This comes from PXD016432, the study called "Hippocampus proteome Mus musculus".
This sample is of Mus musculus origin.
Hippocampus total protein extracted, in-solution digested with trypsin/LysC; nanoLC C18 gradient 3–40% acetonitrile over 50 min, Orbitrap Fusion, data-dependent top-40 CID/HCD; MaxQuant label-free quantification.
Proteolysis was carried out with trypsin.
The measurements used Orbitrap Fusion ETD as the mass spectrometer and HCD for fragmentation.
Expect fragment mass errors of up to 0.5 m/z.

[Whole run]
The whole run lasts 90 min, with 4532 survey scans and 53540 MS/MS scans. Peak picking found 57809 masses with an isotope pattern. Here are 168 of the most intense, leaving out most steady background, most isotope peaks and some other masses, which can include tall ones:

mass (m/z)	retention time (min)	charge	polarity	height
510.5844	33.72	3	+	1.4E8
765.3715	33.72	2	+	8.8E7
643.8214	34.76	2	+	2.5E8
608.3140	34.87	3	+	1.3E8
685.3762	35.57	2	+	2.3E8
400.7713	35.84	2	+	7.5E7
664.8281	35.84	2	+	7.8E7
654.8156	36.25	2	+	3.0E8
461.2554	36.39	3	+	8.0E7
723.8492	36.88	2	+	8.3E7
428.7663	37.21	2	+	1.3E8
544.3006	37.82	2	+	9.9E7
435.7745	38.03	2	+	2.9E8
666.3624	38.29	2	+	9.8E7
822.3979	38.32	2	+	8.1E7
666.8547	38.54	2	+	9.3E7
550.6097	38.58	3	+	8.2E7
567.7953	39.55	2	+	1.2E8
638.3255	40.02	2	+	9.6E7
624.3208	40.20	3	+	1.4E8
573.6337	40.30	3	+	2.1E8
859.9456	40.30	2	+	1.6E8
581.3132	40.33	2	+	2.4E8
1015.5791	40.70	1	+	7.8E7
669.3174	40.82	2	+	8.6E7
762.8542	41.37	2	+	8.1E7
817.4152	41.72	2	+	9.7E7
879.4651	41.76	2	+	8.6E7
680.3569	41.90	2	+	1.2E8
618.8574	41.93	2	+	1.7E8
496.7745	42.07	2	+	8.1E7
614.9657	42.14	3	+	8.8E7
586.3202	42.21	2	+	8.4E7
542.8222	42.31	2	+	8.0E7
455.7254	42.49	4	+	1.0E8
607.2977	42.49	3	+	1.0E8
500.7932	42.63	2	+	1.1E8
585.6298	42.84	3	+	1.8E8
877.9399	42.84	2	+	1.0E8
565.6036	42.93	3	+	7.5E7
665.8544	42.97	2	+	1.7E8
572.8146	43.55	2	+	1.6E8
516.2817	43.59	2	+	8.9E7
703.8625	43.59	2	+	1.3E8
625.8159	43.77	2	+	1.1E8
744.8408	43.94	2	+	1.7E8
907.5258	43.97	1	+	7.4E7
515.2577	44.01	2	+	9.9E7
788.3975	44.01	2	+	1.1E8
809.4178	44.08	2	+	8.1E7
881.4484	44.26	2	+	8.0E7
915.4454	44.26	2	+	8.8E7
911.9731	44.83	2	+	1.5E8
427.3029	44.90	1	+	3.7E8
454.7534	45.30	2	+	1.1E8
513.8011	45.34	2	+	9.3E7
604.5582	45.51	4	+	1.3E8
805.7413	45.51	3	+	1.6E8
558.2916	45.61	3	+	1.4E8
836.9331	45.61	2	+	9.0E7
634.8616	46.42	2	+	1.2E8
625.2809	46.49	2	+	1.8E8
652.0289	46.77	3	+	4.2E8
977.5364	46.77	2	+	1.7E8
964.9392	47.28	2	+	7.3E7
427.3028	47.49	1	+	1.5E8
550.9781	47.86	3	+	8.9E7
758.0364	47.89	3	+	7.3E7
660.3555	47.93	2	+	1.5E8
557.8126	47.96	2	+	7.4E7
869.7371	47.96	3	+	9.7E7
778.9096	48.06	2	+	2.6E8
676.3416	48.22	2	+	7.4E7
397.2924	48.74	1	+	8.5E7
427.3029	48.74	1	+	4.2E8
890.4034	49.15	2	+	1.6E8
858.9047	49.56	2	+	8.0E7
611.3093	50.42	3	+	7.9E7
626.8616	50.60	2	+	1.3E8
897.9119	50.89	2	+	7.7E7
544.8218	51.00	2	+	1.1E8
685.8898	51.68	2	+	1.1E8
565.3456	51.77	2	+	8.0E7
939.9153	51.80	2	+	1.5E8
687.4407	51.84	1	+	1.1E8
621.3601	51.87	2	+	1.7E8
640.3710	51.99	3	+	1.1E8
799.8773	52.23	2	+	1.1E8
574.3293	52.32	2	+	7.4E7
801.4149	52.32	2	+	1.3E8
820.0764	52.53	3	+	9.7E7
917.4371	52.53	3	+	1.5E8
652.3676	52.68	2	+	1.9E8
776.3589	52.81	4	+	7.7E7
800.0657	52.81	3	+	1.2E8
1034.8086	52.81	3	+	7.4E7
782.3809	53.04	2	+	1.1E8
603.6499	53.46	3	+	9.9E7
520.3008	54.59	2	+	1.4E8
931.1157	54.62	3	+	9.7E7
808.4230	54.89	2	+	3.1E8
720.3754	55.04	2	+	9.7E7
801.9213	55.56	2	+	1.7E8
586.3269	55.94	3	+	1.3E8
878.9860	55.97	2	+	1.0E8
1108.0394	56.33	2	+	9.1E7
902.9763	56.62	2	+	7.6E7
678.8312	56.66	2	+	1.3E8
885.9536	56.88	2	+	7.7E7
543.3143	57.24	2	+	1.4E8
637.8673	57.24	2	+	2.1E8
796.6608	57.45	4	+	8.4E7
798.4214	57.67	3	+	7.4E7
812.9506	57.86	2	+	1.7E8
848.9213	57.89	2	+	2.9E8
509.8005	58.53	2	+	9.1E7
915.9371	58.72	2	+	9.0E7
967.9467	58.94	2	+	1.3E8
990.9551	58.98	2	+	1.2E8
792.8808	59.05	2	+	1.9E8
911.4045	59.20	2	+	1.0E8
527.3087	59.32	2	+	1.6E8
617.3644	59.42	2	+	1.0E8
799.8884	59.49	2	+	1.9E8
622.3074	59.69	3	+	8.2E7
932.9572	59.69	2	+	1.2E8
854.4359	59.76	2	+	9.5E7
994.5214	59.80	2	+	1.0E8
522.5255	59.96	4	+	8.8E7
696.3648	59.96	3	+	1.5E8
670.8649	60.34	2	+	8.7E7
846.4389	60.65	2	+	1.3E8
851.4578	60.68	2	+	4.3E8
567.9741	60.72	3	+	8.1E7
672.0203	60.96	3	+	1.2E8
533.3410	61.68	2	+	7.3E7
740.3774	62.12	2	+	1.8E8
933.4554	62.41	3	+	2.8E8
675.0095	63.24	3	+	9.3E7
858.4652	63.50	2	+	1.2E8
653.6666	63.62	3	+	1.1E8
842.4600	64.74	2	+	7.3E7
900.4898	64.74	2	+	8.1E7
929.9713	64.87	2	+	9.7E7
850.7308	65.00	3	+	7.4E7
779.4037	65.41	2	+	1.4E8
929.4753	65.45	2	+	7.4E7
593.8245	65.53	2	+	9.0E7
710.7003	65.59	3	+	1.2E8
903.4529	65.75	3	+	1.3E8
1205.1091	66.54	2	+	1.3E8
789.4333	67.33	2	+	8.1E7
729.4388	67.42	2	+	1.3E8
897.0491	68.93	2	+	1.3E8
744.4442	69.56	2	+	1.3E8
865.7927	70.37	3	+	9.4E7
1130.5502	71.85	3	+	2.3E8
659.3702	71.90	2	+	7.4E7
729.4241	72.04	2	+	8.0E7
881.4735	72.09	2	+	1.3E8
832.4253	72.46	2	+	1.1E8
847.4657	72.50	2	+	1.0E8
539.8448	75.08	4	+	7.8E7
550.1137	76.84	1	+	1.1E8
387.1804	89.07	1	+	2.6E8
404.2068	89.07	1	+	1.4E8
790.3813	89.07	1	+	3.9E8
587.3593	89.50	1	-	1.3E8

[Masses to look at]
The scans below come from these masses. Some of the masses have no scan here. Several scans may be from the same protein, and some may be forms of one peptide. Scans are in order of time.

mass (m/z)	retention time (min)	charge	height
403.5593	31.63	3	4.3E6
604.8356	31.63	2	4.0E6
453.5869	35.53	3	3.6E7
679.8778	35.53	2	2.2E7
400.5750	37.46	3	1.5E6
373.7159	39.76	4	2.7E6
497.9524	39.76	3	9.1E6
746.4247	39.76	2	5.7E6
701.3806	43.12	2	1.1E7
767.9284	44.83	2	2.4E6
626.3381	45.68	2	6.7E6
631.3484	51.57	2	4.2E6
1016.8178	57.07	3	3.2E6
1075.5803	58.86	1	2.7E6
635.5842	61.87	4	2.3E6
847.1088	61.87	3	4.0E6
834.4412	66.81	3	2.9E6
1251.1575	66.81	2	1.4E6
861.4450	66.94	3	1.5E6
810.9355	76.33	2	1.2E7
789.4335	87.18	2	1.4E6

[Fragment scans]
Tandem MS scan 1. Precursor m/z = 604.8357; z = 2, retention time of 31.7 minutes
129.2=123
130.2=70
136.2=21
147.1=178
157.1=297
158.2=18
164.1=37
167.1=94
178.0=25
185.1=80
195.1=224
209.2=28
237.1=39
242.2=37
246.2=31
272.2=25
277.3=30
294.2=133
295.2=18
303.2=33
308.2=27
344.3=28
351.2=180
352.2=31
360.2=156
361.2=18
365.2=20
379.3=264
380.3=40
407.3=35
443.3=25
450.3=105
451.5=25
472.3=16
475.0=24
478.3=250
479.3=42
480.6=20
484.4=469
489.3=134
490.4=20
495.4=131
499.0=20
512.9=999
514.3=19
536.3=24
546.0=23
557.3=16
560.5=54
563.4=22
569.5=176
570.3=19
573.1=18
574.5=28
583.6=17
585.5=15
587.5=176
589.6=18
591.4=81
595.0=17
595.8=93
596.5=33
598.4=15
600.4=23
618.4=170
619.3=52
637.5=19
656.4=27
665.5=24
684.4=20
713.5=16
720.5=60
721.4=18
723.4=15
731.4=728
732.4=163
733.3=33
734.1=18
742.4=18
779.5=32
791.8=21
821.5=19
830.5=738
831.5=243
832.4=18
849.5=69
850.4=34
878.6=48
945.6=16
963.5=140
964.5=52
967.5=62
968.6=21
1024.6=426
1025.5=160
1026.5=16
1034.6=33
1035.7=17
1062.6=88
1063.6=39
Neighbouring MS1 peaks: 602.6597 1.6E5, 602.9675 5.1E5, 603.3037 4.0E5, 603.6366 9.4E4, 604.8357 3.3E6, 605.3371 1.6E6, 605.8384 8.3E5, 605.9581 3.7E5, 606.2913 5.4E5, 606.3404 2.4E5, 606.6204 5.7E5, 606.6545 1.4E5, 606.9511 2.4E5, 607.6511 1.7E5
Possible peptides:
* AIGHVIEEGGVK (99%)
From: Neuronal-specific septin-3 (Septin3, Q9Z1S5)
Assigned peaks:
ion	m/z
y1 +K	147.1
y2 +V	246.2
y3 +G	303.2
y4 +G	360.2
y5 +E	489.3
y6 +E	618.4
y7 +I	731.4
y8 +V	830.5
y9 +H	967.5
y9++	484.4
y10 +G	1024.6
y10++	512.9
y11++ +I	569.5
b2 +AI	185.1
b3 +G	242.2
b4 +H	379.3
b5 +V	478.3
b6 +I	591.4
b7 +E	720.5
b8 +E	849.5
b10 +GG	963.5
b11 +V	1062.6
y1-H2O	129.2
y6-H2O	600.4
b2-H2O	167.1
a2	157.1
a4	351.2
a5	450.3
a6	563.4
a9	878.6
a11	1034.6
p-H2O++	595.8
b4 M+1	380.3
b5 M+1	479.3
y5 M+1	490.4
y6 M+1	619.3
b7 M+1	721.4
y7 M+1	732.4
b8 M+1	850.4
b10 M+1	964.5
y9 M+1	968.6
y10 M+1	1025.5
b11 M+1	1063.6

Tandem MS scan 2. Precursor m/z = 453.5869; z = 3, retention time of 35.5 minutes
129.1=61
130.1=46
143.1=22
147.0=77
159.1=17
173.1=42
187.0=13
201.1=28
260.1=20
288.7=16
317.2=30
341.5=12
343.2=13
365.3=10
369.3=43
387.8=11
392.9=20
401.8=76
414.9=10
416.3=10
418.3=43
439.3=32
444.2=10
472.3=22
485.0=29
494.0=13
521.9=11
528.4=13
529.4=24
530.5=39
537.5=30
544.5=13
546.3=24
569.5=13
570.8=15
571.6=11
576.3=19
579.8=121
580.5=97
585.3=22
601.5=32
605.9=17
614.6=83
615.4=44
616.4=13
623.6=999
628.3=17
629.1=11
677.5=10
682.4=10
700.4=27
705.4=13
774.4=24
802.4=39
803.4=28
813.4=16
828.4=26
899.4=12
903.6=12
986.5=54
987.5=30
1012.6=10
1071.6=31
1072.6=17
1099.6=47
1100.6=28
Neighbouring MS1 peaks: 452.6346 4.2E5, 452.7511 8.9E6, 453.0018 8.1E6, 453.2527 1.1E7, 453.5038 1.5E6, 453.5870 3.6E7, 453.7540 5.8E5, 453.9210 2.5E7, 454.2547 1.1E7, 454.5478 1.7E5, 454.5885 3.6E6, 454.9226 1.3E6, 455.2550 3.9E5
Possible peptides:
* ISVREPMQTGIK (99%)
From: ATP synthase F(1) complex subunit alpha, mitochondrial (Atp5f1a, Q03265)
Assigned peaks:
ion	m/z
y1 +K	147.0
y3 +GI	317.2
y4 +T	418.3
y5 +Q	546.3
y7 +PM	774.4
y9++ +RE	530.5
y10++ +V	579.8
y11++ +S	623.6
b2 +IS	201.1
b5 +VRE	585.3
b6 +P	682.4
b7 +M	813.4
b10 +QTG	1099.6
y1-H2O	129.1
y5-NH3	529.4
y11-H2O++	614.6
b4-NH3	439.3
a2	173.1
b10 M+1	1100.6

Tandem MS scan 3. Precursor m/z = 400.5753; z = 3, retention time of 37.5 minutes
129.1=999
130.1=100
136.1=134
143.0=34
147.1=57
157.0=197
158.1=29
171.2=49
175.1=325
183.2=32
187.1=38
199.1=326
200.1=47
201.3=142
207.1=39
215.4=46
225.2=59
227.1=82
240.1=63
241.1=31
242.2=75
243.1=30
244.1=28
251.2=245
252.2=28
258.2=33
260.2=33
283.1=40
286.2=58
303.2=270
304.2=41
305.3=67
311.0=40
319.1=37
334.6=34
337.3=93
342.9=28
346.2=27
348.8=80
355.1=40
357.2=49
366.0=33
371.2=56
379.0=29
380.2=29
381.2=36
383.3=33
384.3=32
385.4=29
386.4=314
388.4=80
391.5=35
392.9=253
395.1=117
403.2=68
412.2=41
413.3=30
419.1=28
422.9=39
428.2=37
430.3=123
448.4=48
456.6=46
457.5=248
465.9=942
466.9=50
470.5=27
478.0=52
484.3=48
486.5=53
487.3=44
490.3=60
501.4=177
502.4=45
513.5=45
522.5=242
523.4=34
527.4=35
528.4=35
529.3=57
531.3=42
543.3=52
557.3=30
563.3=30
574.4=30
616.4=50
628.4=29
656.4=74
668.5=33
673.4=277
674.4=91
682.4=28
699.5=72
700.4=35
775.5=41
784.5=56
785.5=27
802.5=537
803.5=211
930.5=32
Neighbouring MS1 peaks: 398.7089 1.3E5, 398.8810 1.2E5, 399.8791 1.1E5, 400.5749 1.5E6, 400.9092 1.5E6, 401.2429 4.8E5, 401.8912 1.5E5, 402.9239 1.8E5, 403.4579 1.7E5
Possible peptides:
* [+43.0058]-LIKEGDVVKR (90%)
From: ATP synthase F(1) complex subunit alpha, mitochondrial (Atp5f1a, Q03265)
Assigned peaks:
ion	m/z
y1 +R	175.1
y2 +K	303.2
y4 +VV	501.4
y4++	251.2
y5 +D	616.4
y6 +G	673.4
y6++	337.3
y7 +E	802.5
y8 +K	930.5
y8++	465.9
y9++ +I	522.5
y9+++	348.8
b1 +[+43.0058]-L	157.0
b4 +IKE	527.4
b6 +GD	699.5
y7-H2O++	392.9
a1	129.1
a2	242.2
y4 M+1	502.4
y6 M+1	674.4
b6 M+1	700.4
y7 M+1	803.5

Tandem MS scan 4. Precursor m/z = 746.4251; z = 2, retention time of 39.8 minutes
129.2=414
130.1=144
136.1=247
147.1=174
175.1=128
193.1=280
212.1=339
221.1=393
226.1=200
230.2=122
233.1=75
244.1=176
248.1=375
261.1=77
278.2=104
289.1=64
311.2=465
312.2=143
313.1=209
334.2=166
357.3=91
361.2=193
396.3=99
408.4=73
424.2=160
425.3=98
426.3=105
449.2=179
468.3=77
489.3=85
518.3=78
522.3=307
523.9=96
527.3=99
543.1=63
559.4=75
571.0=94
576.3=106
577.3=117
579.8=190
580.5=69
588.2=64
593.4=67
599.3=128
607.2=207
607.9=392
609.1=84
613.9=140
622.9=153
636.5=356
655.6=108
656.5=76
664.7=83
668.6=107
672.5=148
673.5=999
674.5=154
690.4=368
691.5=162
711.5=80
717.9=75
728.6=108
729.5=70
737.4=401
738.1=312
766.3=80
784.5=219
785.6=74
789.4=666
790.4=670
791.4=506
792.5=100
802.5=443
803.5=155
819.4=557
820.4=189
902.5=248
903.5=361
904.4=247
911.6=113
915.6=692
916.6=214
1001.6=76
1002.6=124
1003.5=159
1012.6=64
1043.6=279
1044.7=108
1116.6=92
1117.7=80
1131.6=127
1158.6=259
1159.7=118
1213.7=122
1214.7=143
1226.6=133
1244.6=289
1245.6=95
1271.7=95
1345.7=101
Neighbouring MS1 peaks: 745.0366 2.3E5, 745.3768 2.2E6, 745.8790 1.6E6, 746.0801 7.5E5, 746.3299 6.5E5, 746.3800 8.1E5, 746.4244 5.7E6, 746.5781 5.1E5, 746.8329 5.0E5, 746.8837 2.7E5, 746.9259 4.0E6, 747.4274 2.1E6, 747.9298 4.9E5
Possible peptides:
* GYLDKLEPSKITK (99%)
From: ATP synthase F(1) complex subunit alpha, mitochondrial (Atp5f1a, Q03265)
Assigned peaks:
ion	m/z
y1 +K	147.1
y2 +T	248.1
y3 +I	361.2
y4 +K	489.3
y5 +S	576.3
y6 +P	673.5
y7 +E	802.5
y8 +L	915.6
y9 +K	1043.6
y9++	522.3
y10 +D	1158.6
y10++	579.8
y11 +L	1271.7
y11++	636.5
y12++ +Y	717.9
b2 +GY	221.1
b3 +L	334.2
b4 +D	449.2
b5 +K	577.3
b6 +L	690.4
b7 +E	819.4
b9 +PS	1003.5
b10 +K	1131.6
b11 +I	1244.6
b12 +T	1345.7
b11-H2O	1226.6
a2	193.1
p-H2O++	737.4
immonium Y	136.1
y6 M+1	674.5
b6 M+1	691.5
y7 M+1	803.5
b7 M+1	820.4
y9 M+1	1044.7
y10 M+1	1159.7
b11 M+1	1245.6

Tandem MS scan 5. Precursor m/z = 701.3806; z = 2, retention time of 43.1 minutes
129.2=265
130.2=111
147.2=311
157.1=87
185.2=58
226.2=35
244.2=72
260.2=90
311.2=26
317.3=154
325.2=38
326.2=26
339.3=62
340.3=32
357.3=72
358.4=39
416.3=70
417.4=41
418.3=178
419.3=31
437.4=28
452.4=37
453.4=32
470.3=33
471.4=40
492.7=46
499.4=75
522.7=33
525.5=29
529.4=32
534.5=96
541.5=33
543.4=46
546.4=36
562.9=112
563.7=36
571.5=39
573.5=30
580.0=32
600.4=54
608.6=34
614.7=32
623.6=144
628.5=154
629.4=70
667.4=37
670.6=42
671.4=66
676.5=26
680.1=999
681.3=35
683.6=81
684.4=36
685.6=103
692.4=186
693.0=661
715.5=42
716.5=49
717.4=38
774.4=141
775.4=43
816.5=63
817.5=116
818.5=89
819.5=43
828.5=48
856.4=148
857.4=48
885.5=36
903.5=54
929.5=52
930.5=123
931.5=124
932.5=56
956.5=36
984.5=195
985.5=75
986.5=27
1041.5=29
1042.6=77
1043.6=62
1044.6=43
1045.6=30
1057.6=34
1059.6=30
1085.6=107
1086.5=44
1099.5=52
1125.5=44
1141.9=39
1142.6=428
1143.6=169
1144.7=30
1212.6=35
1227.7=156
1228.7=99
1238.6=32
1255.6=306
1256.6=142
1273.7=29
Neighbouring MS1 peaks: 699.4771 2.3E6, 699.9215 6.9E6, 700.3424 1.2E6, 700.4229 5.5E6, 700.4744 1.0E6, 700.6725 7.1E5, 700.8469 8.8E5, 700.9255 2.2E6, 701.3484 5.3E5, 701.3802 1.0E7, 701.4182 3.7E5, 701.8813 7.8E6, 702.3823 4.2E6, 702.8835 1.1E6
Compared with scan 2, the neutral mass is about 43.01 Da heavier. Recurring here: that scan's y1, y3, y4, y5, y7 and y11++. Shifted by that mass: that scan's b2 to 244.2, b5 to 628.5, b7 to 856.4, b10 to 1142.6.
Possible peptides:
* [+43.0058]-ISVREPMQTGIK (85%)
From: ATP synthase F(1) complex subunit alpha, mitochondrial (Atp5f1a, Q03265)
Assigned peaks:
ion	m/z
y1 +K	147.2
y2 +I	260.2
y3 +G	317.3
y4 +T	418.3
y5 +Q	546.4
y6++ +M	339.3
y7 +P	774.4
y8 +E	903.5
y9 +R	1059.6
y11++ +SV	623.6
b1 +[+43.0058]-I	157.1
b2 +S	244.2
b4 +VR	499.4
b5 +E	628.5
b7 +PM	856.4
b8 +Q	984.5
b9 +T	1085.6
b10 +G	1142.6
b11 +I	1255.6
y5-NH3	529.4
y8-H2O	885.5
y9-H2O	1041.5
y9-NH3	1042.6
b2-H2O	226.2
b3-H2O	325.2
b10-NH3	1125.5
b11-NH3	1238.6
a4	471.4
a5	600.4
a7	828.5
a8	956.5
a9	1057.6
a1 or y1-H2O	129.2
y11-H2O or a11	1227.7
p-H2O++	692.4
y4 M+1	419.3
b5 M+1	629.4
y7 M+1	775.4
b7 M+1	857.4
b8 M+1	985.5
y9-NH3 M+1	1043.6
b9 M+1	1086.5
b10 M+1	1143.6
b11 M+1	1256.6

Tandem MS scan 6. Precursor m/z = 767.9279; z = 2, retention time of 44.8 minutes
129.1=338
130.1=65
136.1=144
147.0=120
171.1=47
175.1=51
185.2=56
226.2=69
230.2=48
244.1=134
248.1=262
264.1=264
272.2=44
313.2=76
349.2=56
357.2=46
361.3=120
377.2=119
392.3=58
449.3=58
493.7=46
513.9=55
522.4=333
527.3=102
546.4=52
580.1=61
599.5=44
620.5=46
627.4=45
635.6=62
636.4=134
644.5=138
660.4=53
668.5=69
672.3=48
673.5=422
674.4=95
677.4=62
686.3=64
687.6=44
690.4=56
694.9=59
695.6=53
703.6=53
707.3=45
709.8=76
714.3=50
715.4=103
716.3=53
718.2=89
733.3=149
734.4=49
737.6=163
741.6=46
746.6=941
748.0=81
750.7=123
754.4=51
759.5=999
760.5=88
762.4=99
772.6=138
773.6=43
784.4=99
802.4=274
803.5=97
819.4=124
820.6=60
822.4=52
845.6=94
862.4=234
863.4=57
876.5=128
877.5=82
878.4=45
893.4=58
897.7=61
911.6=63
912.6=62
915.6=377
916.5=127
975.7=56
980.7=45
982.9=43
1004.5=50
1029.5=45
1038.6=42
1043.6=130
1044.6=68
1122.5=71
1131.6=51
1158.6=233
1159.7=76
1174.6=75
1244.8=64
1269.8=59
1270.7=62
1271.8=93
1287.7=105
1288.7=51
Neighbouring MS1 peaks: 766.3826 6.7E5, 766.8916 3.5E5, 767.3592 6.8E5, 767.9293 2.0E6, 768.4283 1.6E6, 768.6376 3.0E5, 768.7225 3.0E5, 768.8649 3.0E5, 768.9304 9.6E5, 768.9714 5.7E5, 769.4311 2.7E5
Against scan 4, this peptide measures about 43.01 Da heavier. The peaks in common include that scan's y7, y8, y9, y9++, y10, y11, y11++ and y12++. Shifted by that mass: scan 4's b2 to 264.1, b3 to 377.2, b6 to 733.3, b7 to 862.4, b10 to 1174.6.
Possible peptides:
* [+43.0058]-GYLDKLEPSKITK (80%)
From: ATP synthase F(1) complex subunit alpha, mitochondrial (Atp5f1a, Q03265), if the peptide is right
Assigned peaks:
ion	m/z
y1 +K	147.0
y2 +T	248.1
y3 +I	361.3
y6 +PSK	673.5
y7 +E	802.4
y8 +L	915.6
y9 +K	1043.6
y9++	522.4
y10 +D	1158.6
y11 +L	1271.8
y11++	636.4
y12++ +Y	718.2
b2 +[+43.0058]-GY	264.1
b3 +L	377.2
b6 +DKL	733.3
b7 +E	862.4
b10 +PSK	1174.6
b11 +I	1287.7
b11++	644.5
y1-H2O	129.1
y2-H2O	230.2
y7-H2O	784.4
b6-H2O	715.4
b9-NH3	1029.5
a3	349.2
immonium Y	136.1
y6 M+1	674.4
b6 M+1	734.4
y7 M+1	803.5
b7 M+1	863.4
y8 M+1	916.5
y9 M+1	1044.6
y10 M+1	1159.7
b11 M+1	1288.7

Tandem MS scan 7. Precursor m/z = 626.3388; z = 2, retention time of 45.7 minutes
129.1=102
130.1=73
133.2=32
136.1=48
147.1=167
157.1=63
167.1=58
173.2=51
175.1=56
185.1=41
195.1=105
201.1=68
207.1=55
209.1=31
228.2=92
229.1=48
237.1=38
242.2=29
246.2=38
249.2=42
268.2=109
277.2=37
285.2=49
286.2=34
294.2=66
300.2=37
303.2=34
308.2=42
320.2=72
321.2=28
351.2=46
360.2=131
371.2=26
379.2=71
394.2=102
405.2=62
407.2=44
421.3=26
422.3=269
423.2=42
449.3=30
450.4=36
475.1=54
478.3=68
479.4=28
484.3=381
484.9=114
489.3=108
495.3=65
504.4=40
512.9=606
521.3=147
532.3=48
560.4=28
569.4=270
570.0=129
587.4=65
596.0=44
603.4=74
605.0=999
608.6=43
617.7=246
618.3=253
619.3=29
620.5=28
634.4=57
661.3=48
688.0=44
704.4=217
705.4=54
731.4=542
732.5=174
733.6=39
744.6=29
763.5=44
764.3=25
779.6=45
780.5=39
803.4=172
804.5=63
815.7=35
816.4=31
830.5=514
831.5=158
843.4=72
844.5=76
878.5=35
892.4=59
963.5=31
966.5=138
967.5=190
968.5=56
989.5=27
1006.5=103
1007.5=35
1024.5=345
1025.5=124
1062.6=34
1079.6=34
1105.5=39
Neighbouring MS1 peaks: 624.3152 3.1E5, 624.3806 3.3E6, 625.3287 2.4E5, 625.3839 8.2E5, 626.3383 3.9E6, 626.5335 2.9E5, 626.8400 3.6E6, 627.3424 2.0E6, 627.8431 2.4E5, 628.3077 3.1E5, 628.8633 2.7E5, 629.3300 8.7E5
Compared with scan 1, the neutral mass is about 43.01 Da heavier. Shared peaks include scan 1's y6, y7, y8, y9, y9++, y10, y10++ and y11++. Shifted by that mass: scan 1's b2 to 228.2, b3 to 285.2, b4 to 422.3, b5 to 521.3, b6 to 634.4.
Possible peptides:
* [+43.0058]-AIGHVIEEGGVK (80%)
From: Neuronal-specific septin-3 (Septin3, Q9Z1S5), if the peptide is right
Assigned peaks:
ion	m/z
y1 +K	147.1
y2 +V	246.2
y3 +G	303.2
y4 +G	360.2
y5 +E	489.3
y6 +E	618.3
y7 +I	731.4
y8 +V	830.5
y9 +H	967.5
y9++	484.3
y10 +G	1024.5
y10++	512.9
y11++ +I	569.4
b2 +[+43.0058]-AI	228.2
b3 +G	285.2
b4 +H	422.3
b5 +V	521.3
b6 +I	634.4
b7 +E	763.5
b8 +E	892.4
b10 +GG	1006.5
b11 +V	1105.5
y1-H2O	129.1
b3-NH3	268.2
a4	394.2
p-H2O++	617.7
b4 M+1	423.2
y6 M+1	619.3
y7 M+1	732.5
b7 M+1	764.3
y8 M+1	831.5
y9 M+1	968.5
y10 M+1	1025.5

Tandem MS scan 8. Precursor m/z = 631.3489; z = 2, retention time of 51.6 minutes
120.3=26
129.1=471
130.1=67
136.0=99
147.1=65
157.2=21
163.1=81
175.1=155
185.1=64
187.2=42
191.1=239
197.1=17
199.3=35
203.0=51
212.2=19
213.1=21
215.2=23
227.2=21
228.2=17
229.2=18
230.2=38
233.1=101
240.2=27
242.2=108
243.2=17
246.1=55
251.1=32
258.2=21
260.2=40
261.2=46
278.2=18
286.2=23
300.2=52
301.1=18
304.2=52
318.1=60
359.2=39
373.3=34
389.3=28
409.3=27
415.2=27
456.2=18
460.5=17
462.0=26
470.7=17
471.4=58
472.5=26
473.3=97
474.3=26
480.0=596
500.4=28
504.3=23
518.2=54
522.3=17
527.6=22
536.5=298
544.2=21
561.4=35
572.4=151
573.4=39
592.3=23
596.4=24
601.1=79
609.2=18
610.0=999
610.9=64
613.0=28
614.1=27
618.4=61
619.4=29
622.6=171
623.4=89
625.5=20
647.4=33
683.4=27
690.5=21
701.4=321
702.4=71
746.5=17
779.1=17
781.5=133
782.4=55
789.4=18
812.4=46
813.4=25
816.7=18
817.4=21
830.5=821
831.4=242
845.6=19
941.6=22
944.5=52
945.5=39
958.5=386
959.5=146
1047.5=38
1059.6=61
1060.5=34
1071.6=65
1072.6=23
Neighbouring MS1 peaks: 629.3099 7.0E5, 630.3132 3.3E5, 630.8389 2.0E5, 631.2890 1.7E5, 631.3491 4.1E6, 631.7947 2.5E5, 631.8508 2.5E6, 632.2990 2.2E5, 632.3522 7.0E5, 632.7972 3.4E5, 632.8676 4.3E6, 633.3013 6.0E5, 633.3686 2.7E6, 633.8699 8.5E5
Possible peptides:
* [+43.0058]-FLKEEVNIAR (85%)
From: Neuronal-specific septin-3 (Septin3, Q9Z1S5)
Assigned peaks:
ion	m/z
y1 +R	175.1
y2 +A	246.1
y3 +I	359.2
y4 +N	473.3
y5 +V	572.4
y6 +E	701.4
y7 +E	830.5
y8 +K	958.5
y8++	480.0
y9 +L	1071.6
y9++	536.5
b1 +[+43.0058]-F	191.1
b2 +L	304.2
b4 +KE	561.4
b5 +E	690.5
b6 +V	789.4
y1-H2O	157.2
y6-H2O	683.4
y7-H2O	812.4
b2-H2O	286.2
b3-NH3	415.2
b4-NH3	544.2
a1	163.1
a9	1059.6
p-H2O++	622.6
y4 M+1	474.3
y5 M+1	573.4
y6 M+1	702.4
y7 M+1	831.4
y8 M+1	959.5
y9 M+1	1072.6

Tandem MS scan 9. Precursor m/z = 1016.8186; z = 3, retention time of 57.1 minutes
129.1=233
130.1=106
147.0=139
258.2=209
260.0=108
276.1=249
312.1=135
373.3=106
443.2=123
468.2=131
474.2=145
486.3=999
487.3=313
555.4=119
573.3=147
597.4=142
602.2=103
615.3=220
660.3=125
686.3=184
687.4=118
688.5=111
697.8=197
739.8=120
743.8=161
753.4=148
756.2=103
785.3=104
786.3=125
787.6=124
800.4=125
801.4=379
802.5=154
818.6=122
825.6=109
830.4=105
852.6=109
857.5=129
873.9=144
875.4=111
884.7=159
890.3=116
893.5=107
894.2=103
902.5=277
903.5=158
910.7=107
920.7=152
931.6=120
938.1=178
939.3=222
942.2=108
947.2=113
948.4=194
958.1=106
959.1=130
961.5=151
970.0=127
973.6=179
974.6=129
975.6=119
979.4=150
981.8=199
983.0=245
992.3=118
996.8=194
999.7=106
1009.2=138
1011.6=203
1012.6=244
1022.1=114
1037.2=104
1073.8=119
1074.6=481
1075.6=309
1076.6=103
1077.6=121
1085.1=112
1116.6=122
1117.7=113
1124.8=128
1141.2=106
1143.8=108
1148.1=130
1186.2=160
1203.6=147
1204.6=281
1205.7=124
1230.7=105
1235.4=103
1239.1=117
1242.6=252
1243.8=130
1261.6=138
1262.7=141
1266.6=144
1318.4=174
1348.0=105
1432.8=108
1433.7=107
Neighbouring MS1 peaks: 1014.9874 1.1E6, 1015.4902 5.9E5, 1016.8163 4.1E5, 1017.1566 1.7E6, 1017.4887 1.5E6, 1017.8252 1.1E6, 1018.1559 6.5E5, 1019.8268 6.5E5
Possible peptides:
* MKLTVIDTPGFGDQINNENC[+57.0215]WEPIEK (99%)
From: Neuronal-specific septin-3 (Septin3, Q9Z1S5)
Assigned peaks:
ion	m/z
y1 +K	147.0
y2 +E	276.1
y4 +PI	486.3
y5 +E	615.3
y7 +C[+57.0215]W	961.5
y9 +EN	1204.6
y16++	996.8
b3 +MKL	373.3
b4 +T	474.2
b5 +V	573.3
b6 +I	686.3
b8 +DT	902.5
b11 +PGF	1203.6
y1-H2O	129.1
b12-H2O	1242.6
y6 or b7	801.4
y19++ or b20++	1124.8
y4 M+1	487.3
b8 M+1	903.5
y9 M+1	1205.7
b12-H2O M+1	1243.8

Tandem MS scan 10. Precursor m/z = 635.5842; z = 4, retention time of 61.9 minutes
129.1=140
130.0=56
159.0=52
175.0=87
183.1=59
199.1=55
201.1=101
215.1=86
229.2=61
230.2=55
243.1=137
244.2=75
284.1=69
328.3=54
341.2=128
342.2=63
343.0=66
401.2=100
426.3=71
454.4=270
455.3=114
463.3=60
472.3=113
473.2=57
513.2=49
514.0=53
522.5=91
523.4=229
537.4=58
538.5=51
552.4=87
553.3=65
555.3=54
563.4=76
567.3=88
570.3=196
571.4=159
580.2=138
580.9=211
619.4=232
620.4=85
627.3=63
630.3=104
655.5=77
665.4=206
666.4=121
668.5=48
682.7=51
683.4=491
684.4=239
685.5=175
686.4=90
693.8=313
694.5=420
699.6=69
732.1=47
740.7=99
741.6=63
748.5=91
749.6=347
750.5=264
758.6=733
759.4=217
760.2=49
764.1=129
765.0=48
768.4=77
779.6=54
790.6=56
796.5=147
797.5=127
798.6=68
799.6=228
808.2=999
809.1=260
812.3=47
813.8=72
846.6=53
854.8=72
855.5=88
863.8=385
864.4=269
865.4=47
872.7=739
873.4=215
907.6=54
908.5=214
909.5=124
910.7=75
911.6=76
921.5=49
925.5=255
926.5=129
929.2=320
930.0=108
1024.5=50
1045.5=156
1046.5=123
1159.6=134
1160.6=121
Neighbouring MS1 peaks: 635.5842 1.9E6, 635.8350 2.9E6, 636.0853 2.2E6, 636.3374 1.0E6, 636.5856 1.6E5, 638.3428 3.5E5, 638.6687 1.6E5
Possible peptides:
* KTPWGIIEVENLNHC[+57.0215]EFALLR (99%)
From: Neuronal-specific septin-3 (Septin3, Q9Z1S5)
Assigned peaks:
ion	m/z
y1 +R	175.0
y3 +LL	401.2
y3++	201.1
y4 +A	472.3
y5 +F	619.4
y6 +E	748.5
y7 +C[+57.0215]	908.5
y8 +H	1045.5
y8++	523.4
y9 +N	1159.6
y11++ +NL	693.8
y12++ +E	758.6
y13++ +V	808.2
y14++ +E	872.7
y15++ +I	929.2
b5	570.3
b6 +I	683.4
b7 +I	796.5
b8 +E	925.5
b9 +V	1024.5
y4-H2O	454.4
y12-H2O++	749.6
b5-H2O	552.4
b6-H2O	665.4
b8-H2O	907.6
y5 M+1	620.4
b6 M+1	684.4
y7 M+1	909.5
b8 M+1	926.5
y8 M+1	1046.5
y9 M+1	1160.6

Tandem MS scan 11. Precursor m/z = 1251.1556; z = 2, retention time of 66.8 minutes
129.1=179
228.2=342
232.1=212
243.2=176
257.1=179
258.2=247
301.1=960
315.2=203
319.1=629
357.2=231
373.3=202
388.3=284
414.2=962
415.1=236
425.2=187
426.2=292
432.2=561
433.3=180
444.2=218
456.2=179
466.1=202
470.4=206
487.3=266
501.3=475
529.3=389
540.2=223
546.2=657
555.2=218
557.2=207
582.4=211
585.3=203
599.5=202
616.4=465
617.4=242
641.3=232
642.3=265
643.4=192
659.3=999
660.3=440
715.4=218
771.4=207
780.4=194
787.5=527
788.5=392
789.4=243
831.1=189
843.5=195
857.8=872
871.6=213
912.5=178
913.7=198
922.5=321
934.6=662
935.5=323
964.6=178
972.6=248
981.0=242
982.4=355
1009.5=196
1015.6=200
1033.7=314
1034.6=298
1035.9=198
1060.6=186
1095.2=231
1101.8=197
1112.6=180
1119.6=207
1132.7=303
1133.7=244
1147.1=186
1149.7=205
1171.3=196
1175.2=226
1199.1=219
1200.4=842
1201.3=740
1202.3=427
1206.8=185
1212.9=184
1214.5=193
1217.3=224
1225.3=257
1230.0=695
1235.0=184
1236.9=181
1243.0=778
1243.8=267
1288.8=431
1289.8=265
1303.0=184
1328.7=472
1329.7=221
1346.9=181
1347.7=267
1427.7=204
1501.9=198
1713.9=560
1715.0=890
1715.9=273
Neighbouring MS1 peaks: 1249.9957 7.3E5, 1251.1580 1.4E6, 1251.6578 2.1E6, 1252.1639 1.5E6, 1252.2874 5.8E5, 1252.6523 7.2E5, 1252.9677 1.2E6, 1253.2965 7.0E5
Possible peptides:
* [+43.0058]-GMSLNLEPDNVGVVVFGNDKLIK (90%)
From: ATP synthase F(1) complex subunit alpha, mitochondrial (Atp5f1a, Q03265)
Assigned peaks:
ion	m/z
y3 +LIK	373.3
y4 +K	501.3
y5 +D	616.4
y7 +GN	787.5
y8 +F	934.6
y9 +V	1033.7
y10 +V	1132.7
y12 +GV	1288.8
y14 +NV	1501.9
y16 +PD	1713.9
y16++	857.8
b2 +[+43.0058]-GM	232.1
b3 +S	319.1
b4 +L	432.2
b5 +N	546.2
b6 +L	659.3
y1-H2O	129.1
y2-NH3	243.2
y9-H2O	1015.6
b3-H2O	301.1
b4-H2O	414.2
b5-NH3	529.3
b6-H2O	641.3
b6-NH3	642.3
b7-NH3	771.4
b9-H2O	982.4
p-NH3++	1243.0
b4-H2O M+1	415.1
b4 M+1	433.3
y5 M+1	617.4
b6 M+1	660.3
y8 M+1	935.5
y10 M+1	1133.7
y12 M+1	1289.8

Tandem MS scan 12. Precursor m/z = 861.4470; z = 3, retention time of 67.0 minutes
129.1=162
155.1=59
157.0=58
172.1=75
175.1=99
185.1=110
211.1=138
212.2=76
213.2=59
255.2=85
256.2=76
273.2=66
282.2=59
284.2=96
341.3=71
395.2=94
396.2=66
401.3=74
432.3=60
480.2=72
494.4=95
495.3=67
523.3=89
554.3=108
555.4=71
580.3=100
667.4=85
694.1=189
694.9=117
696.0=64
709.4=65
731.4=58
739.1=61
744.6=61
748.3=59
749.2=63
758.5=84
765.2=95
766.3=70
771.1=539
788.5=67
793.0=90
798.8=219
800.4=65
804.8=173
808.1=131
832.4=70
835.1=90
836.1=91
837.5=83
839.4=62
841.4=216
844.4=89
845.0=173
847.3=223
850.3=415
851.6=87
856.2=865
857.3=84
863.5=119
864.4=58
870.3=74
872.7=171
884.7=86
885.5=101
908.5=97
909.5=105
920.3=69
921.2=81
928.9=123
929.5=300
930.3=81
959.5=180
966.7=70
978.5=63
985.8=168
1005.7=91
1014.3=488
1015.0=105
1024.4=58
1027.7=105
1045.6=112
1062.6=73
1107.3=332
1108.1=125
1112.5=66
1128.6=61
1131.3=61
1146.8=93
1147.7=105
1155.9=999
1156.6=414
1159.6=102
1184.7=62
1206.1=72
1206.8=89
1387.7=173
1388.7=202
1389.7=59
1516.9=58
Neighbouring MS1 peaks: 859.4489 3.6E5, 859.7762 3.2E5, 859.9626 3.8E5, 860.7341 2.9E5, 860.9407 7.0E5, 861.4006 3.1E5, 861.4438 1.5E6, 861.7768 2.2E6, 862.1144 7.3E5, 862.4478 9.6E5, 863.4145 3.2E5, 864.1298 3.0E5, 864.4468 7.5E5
Relative to scan 10, this peptide measures about 43.01 Da heavier. The peaks in common include scan 10's y8, y8++, y9, y11++, y12++, y13++, y14++ and y15++. Shifted by that mass: that scan's b7 to 839.4.
Possible peptides:
* [+43.0058]-KTPWGIIEVENLNHC[+57.0215]EFALLR (65%)
* K[+43.0058]TPWGIIEVENLNHC[+57.0215]EFALLR (20%)
From: Neuronal-specific septin-3 (Septin3, Q9Z1S5)
Assigned peaks for the leading candidate:
ion	m/z
y1 +R	175.1
y3 +LL	401.3
y6 +EFA	748.3
y7 +C[+57.0215]	908.5
y8 +H	1045.6
y8++	523.3
y9 +N	1159.6
y9++	580.3
y11++ +NL	694.1
y12++ +E	758.5
y13++ +V	808.1
y14++ +E	872.7
y15++ +I	928.9
y16++ +I	985.8
y17++ +G	1014.3
y18++ +W	1107.3
y19++ +P	1155.9
y19+++	771.1
y20++ +T	1206.1
y20+++	804.8
b1 +[+43.0058]-K	172.1
b2 +T	273.2
b7	839.4
y1-H2O	157.0
y6-NH3	731.4
y14-H2O++	863.5
b2-H2O	255.2
b6-NH3	709.4

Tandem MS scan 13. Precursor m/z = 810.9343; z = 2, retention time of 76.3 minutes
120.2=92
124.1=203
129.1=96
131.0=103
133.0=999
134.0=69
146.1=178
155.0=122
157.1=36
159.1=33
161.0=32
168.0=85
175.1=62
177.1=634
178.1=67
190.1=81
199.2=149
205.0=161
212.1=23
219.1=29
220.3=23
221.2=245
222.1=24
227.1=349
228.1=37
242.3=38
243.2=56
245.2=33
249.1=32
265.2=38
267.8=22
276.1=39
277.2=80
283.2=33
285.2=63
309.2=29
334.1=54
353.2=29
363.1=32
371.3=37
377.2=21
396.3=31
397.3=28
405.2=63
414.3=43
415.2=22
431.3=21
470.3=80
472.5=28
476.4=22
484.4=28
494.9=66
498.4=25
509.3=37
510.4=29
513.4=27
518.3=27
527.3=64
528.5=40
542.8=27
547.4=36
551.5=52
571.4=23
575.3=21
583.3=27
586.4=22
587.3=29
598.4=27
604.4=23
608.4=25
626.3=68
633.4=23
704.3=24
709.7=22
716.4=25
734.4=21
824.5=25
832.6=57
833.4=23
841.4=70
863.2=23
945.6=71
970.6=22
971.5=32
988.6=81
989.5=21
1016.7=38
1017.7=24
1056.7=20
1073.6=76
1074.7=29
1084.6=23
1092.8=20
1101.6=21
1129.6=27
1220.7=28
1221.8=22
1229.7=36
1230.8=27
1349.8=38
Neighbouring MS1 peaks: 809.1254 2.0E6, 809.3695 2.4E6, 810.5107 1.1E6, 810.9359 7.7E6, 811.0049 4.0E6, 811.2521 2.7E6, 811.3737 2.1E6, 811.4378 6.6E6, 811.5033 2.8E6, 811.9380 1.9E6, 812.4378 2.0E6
Possible peptides:
* [+43.0058]-LKEIVTNFLAGFEP (85%)
From: ATP synthase F(1) complex subunit alpha, mitochondrial (Atp5f1a, Q03265)
Assigned peaks:
ion	m/z
y2 +EP	245.2
y6	633.4
b1 +[+43.0058]-L	157.1
b2 +K	285.2
b3 +E	414.3
b4 +I	527.3
b5 +V	626.3
b7 +TN	841.4
b8 +F	988.6
b9 +L	1101.6
b11 +AG	1229.7
y2-H2O	227.1
y4-H2O	431.3
b3-H2O	396.3
b4-H2O	509.3
b5-H2O	608.4
b7-NH3	824.5
b8-H2O	970.6
b8-NH3	971.5
b9-NH3	1084.6
a1	129.1
a5	598.4
immonium F	120.2
b8 M+1	989.5
b11 M+1	1230.8

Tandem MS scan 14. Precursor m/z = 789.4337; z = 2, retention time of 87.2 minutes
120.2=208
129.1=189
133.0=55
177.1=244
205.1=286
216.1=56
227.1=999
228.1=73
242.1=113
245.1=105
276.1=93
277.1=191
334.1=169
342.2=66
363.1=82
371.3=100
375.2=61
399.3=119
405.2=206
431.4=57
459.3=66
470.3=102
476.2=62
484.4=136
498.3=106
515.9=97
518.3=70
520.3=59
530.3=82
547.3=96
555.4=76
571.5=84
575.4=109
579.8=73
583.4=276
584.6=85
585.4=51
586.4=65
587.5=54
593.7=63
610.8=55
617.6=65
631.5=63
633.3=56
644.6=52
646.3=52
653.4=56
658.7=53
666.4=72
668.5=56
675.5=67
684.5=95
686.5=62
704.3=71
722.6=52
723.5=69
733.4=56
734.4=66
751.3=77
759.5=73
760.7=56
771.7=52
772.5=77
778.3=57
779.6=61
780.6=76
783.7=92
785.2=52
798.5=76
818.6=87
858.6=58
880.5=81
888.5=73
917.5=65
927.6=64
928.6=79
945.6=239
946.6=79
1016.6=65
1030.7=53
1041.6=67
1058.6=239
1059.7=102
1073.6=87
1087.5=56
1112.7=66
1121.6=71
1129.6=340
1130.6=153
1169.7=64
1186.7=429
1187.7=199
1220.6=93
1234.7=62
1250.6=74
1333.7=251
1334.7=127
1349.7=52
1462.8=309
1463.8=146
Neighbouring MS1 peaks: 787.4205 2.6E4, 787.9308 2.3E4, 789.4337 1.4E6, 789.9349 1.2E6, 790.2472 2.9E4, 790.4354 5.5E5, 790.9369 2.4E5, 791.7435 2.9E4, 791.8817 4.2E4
Relative to scan 13, the neutral mass is about 43.00 Da lighter. Shared peaks include that scan's y2 and y6. Moved by the same mass: scan 13's b2 to 242.1, b3 to 371.3, b4 to 484.4, b5 to 583.4, b7 to 798.5.
Possible peptides:
* LKEIVTNFLAGFEP (99%)
From: ATP synthase F(1) complex subunit alpha, mitochondrial (Atp5f1a, Q03265)
Assigned peaks:
ion	m/z
y2 +EP	245.1
y5 +AGF	520.3
y6 +L	633.3
b2 +LK	242.1
b3 +E	371.3
b4 +I	484.4
b5 +V	583.4
b6 +T	684.5
b7 +N	798.5
b8 +F	945.6
b9 +L	1058.6
b10 +A	1129.6
b11 +G	1186.7
b12 +F	1333.7
b13 +E	1462.8
y2-H2O	227.1
b6-H2O	666.4
b8-H2O	927.6
b8-NH3	928.6
b9-NH3	1041.6
b10-NH3	1112.7
b11-NH3	1169.7
a5	555.4
a8	917.5
immonium F	120.2
b8 M+1	946.6
b9 M+1	1059.7
b10 M+1	1130.6
b11 M+1	1187.7
b12 M+1	1334.7
b13 M+1	1463.8

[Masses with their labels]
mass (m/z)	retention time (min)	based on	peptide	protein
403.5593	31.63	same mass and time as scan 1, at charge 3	AIGHVIEEGGVK	Septin3
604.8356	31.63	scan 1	AIGHVIEEGGVK	Septin3
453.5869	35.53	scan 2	ISVREPMQTGIK	Atp5f1a
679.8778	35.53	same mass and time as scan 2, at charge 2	ISVREPMQTGIK	Atp5f1a
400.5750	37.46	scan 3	[+43.0058]-LIKEGDVVKR	Atp5f1a
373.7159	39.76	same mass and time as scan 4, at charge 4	GYLDKLEPSKITK	Atp5f1a
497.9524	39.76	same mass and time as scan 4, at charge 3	GYLDKLEPSKITK	Atp5f1a
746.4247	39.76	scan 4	GYLDKLEPSKITK	Atp5f1a
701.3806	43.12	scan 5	[+43.0058]-ISVREPMQTGIK	Atp5f1a
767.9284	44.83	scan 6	[+43.0058]-GYLDKLEPSKITK (uncertain)	Atp5f1a, if the peptide is right
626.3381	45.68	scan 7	[+43.0058]-AIGHVIEEGGVK (uncertain)	Septin3, if the peptide is right
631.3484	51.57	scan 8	[+43.0058]-FLKEEVNIAR	Septin3
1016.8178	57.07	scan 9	MKLTVIDTPGFGDQINNENC[+57.0215]WEPIEK	Septin3
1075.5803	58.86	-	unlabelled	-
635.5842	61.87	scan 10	KTPWGIIEVENLNHC[+57.0215]EFALLR	Septin3
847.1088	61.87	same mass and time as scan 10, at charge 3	KTPWGIIEVENLNHC[+57.0215]EFALLR	Septin3
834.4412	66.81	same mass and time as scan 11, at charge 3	[+43.0058]-GMSLNLEPDNVGVVVFGNDKLIK	Atp5f1a
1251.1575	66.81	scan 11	[+43.0058]-GMSLNLEPDNVGVVVFGNDKLIK	Atp5f1a
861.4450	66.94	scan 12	[+43.0058]-KTPWGIIEVENLNHC[+57.0215]EFALLR (site uncertain)	Septin3
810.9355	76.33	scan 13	[+43.0058]-LKEIVTNFLAGFEP	Atp5f1a
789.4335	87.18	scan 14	LKEIVTNFLAGFEP	Atp5f1a

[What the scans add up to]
- Scans 1, 8, 9, 10 and 12: 4 peptides of Neuronal-specific septin-3 (Septin3, Q9Z1S5). These scans cover residues 107-144, 153-162 and 281-301 of its 350 residues. Scan 7 may belong here too.
- Scans 2, 3, 4, 5, 11, 13 and 14: 5 peptides of ATP synthase F(1) complex subunit alpha, mitochondrial (Atp5f1a, Q03265). These scans cover residues 104-133, 183-194, 494-506 and 540-553 of its 553 residues. Scan 6 may belong here too.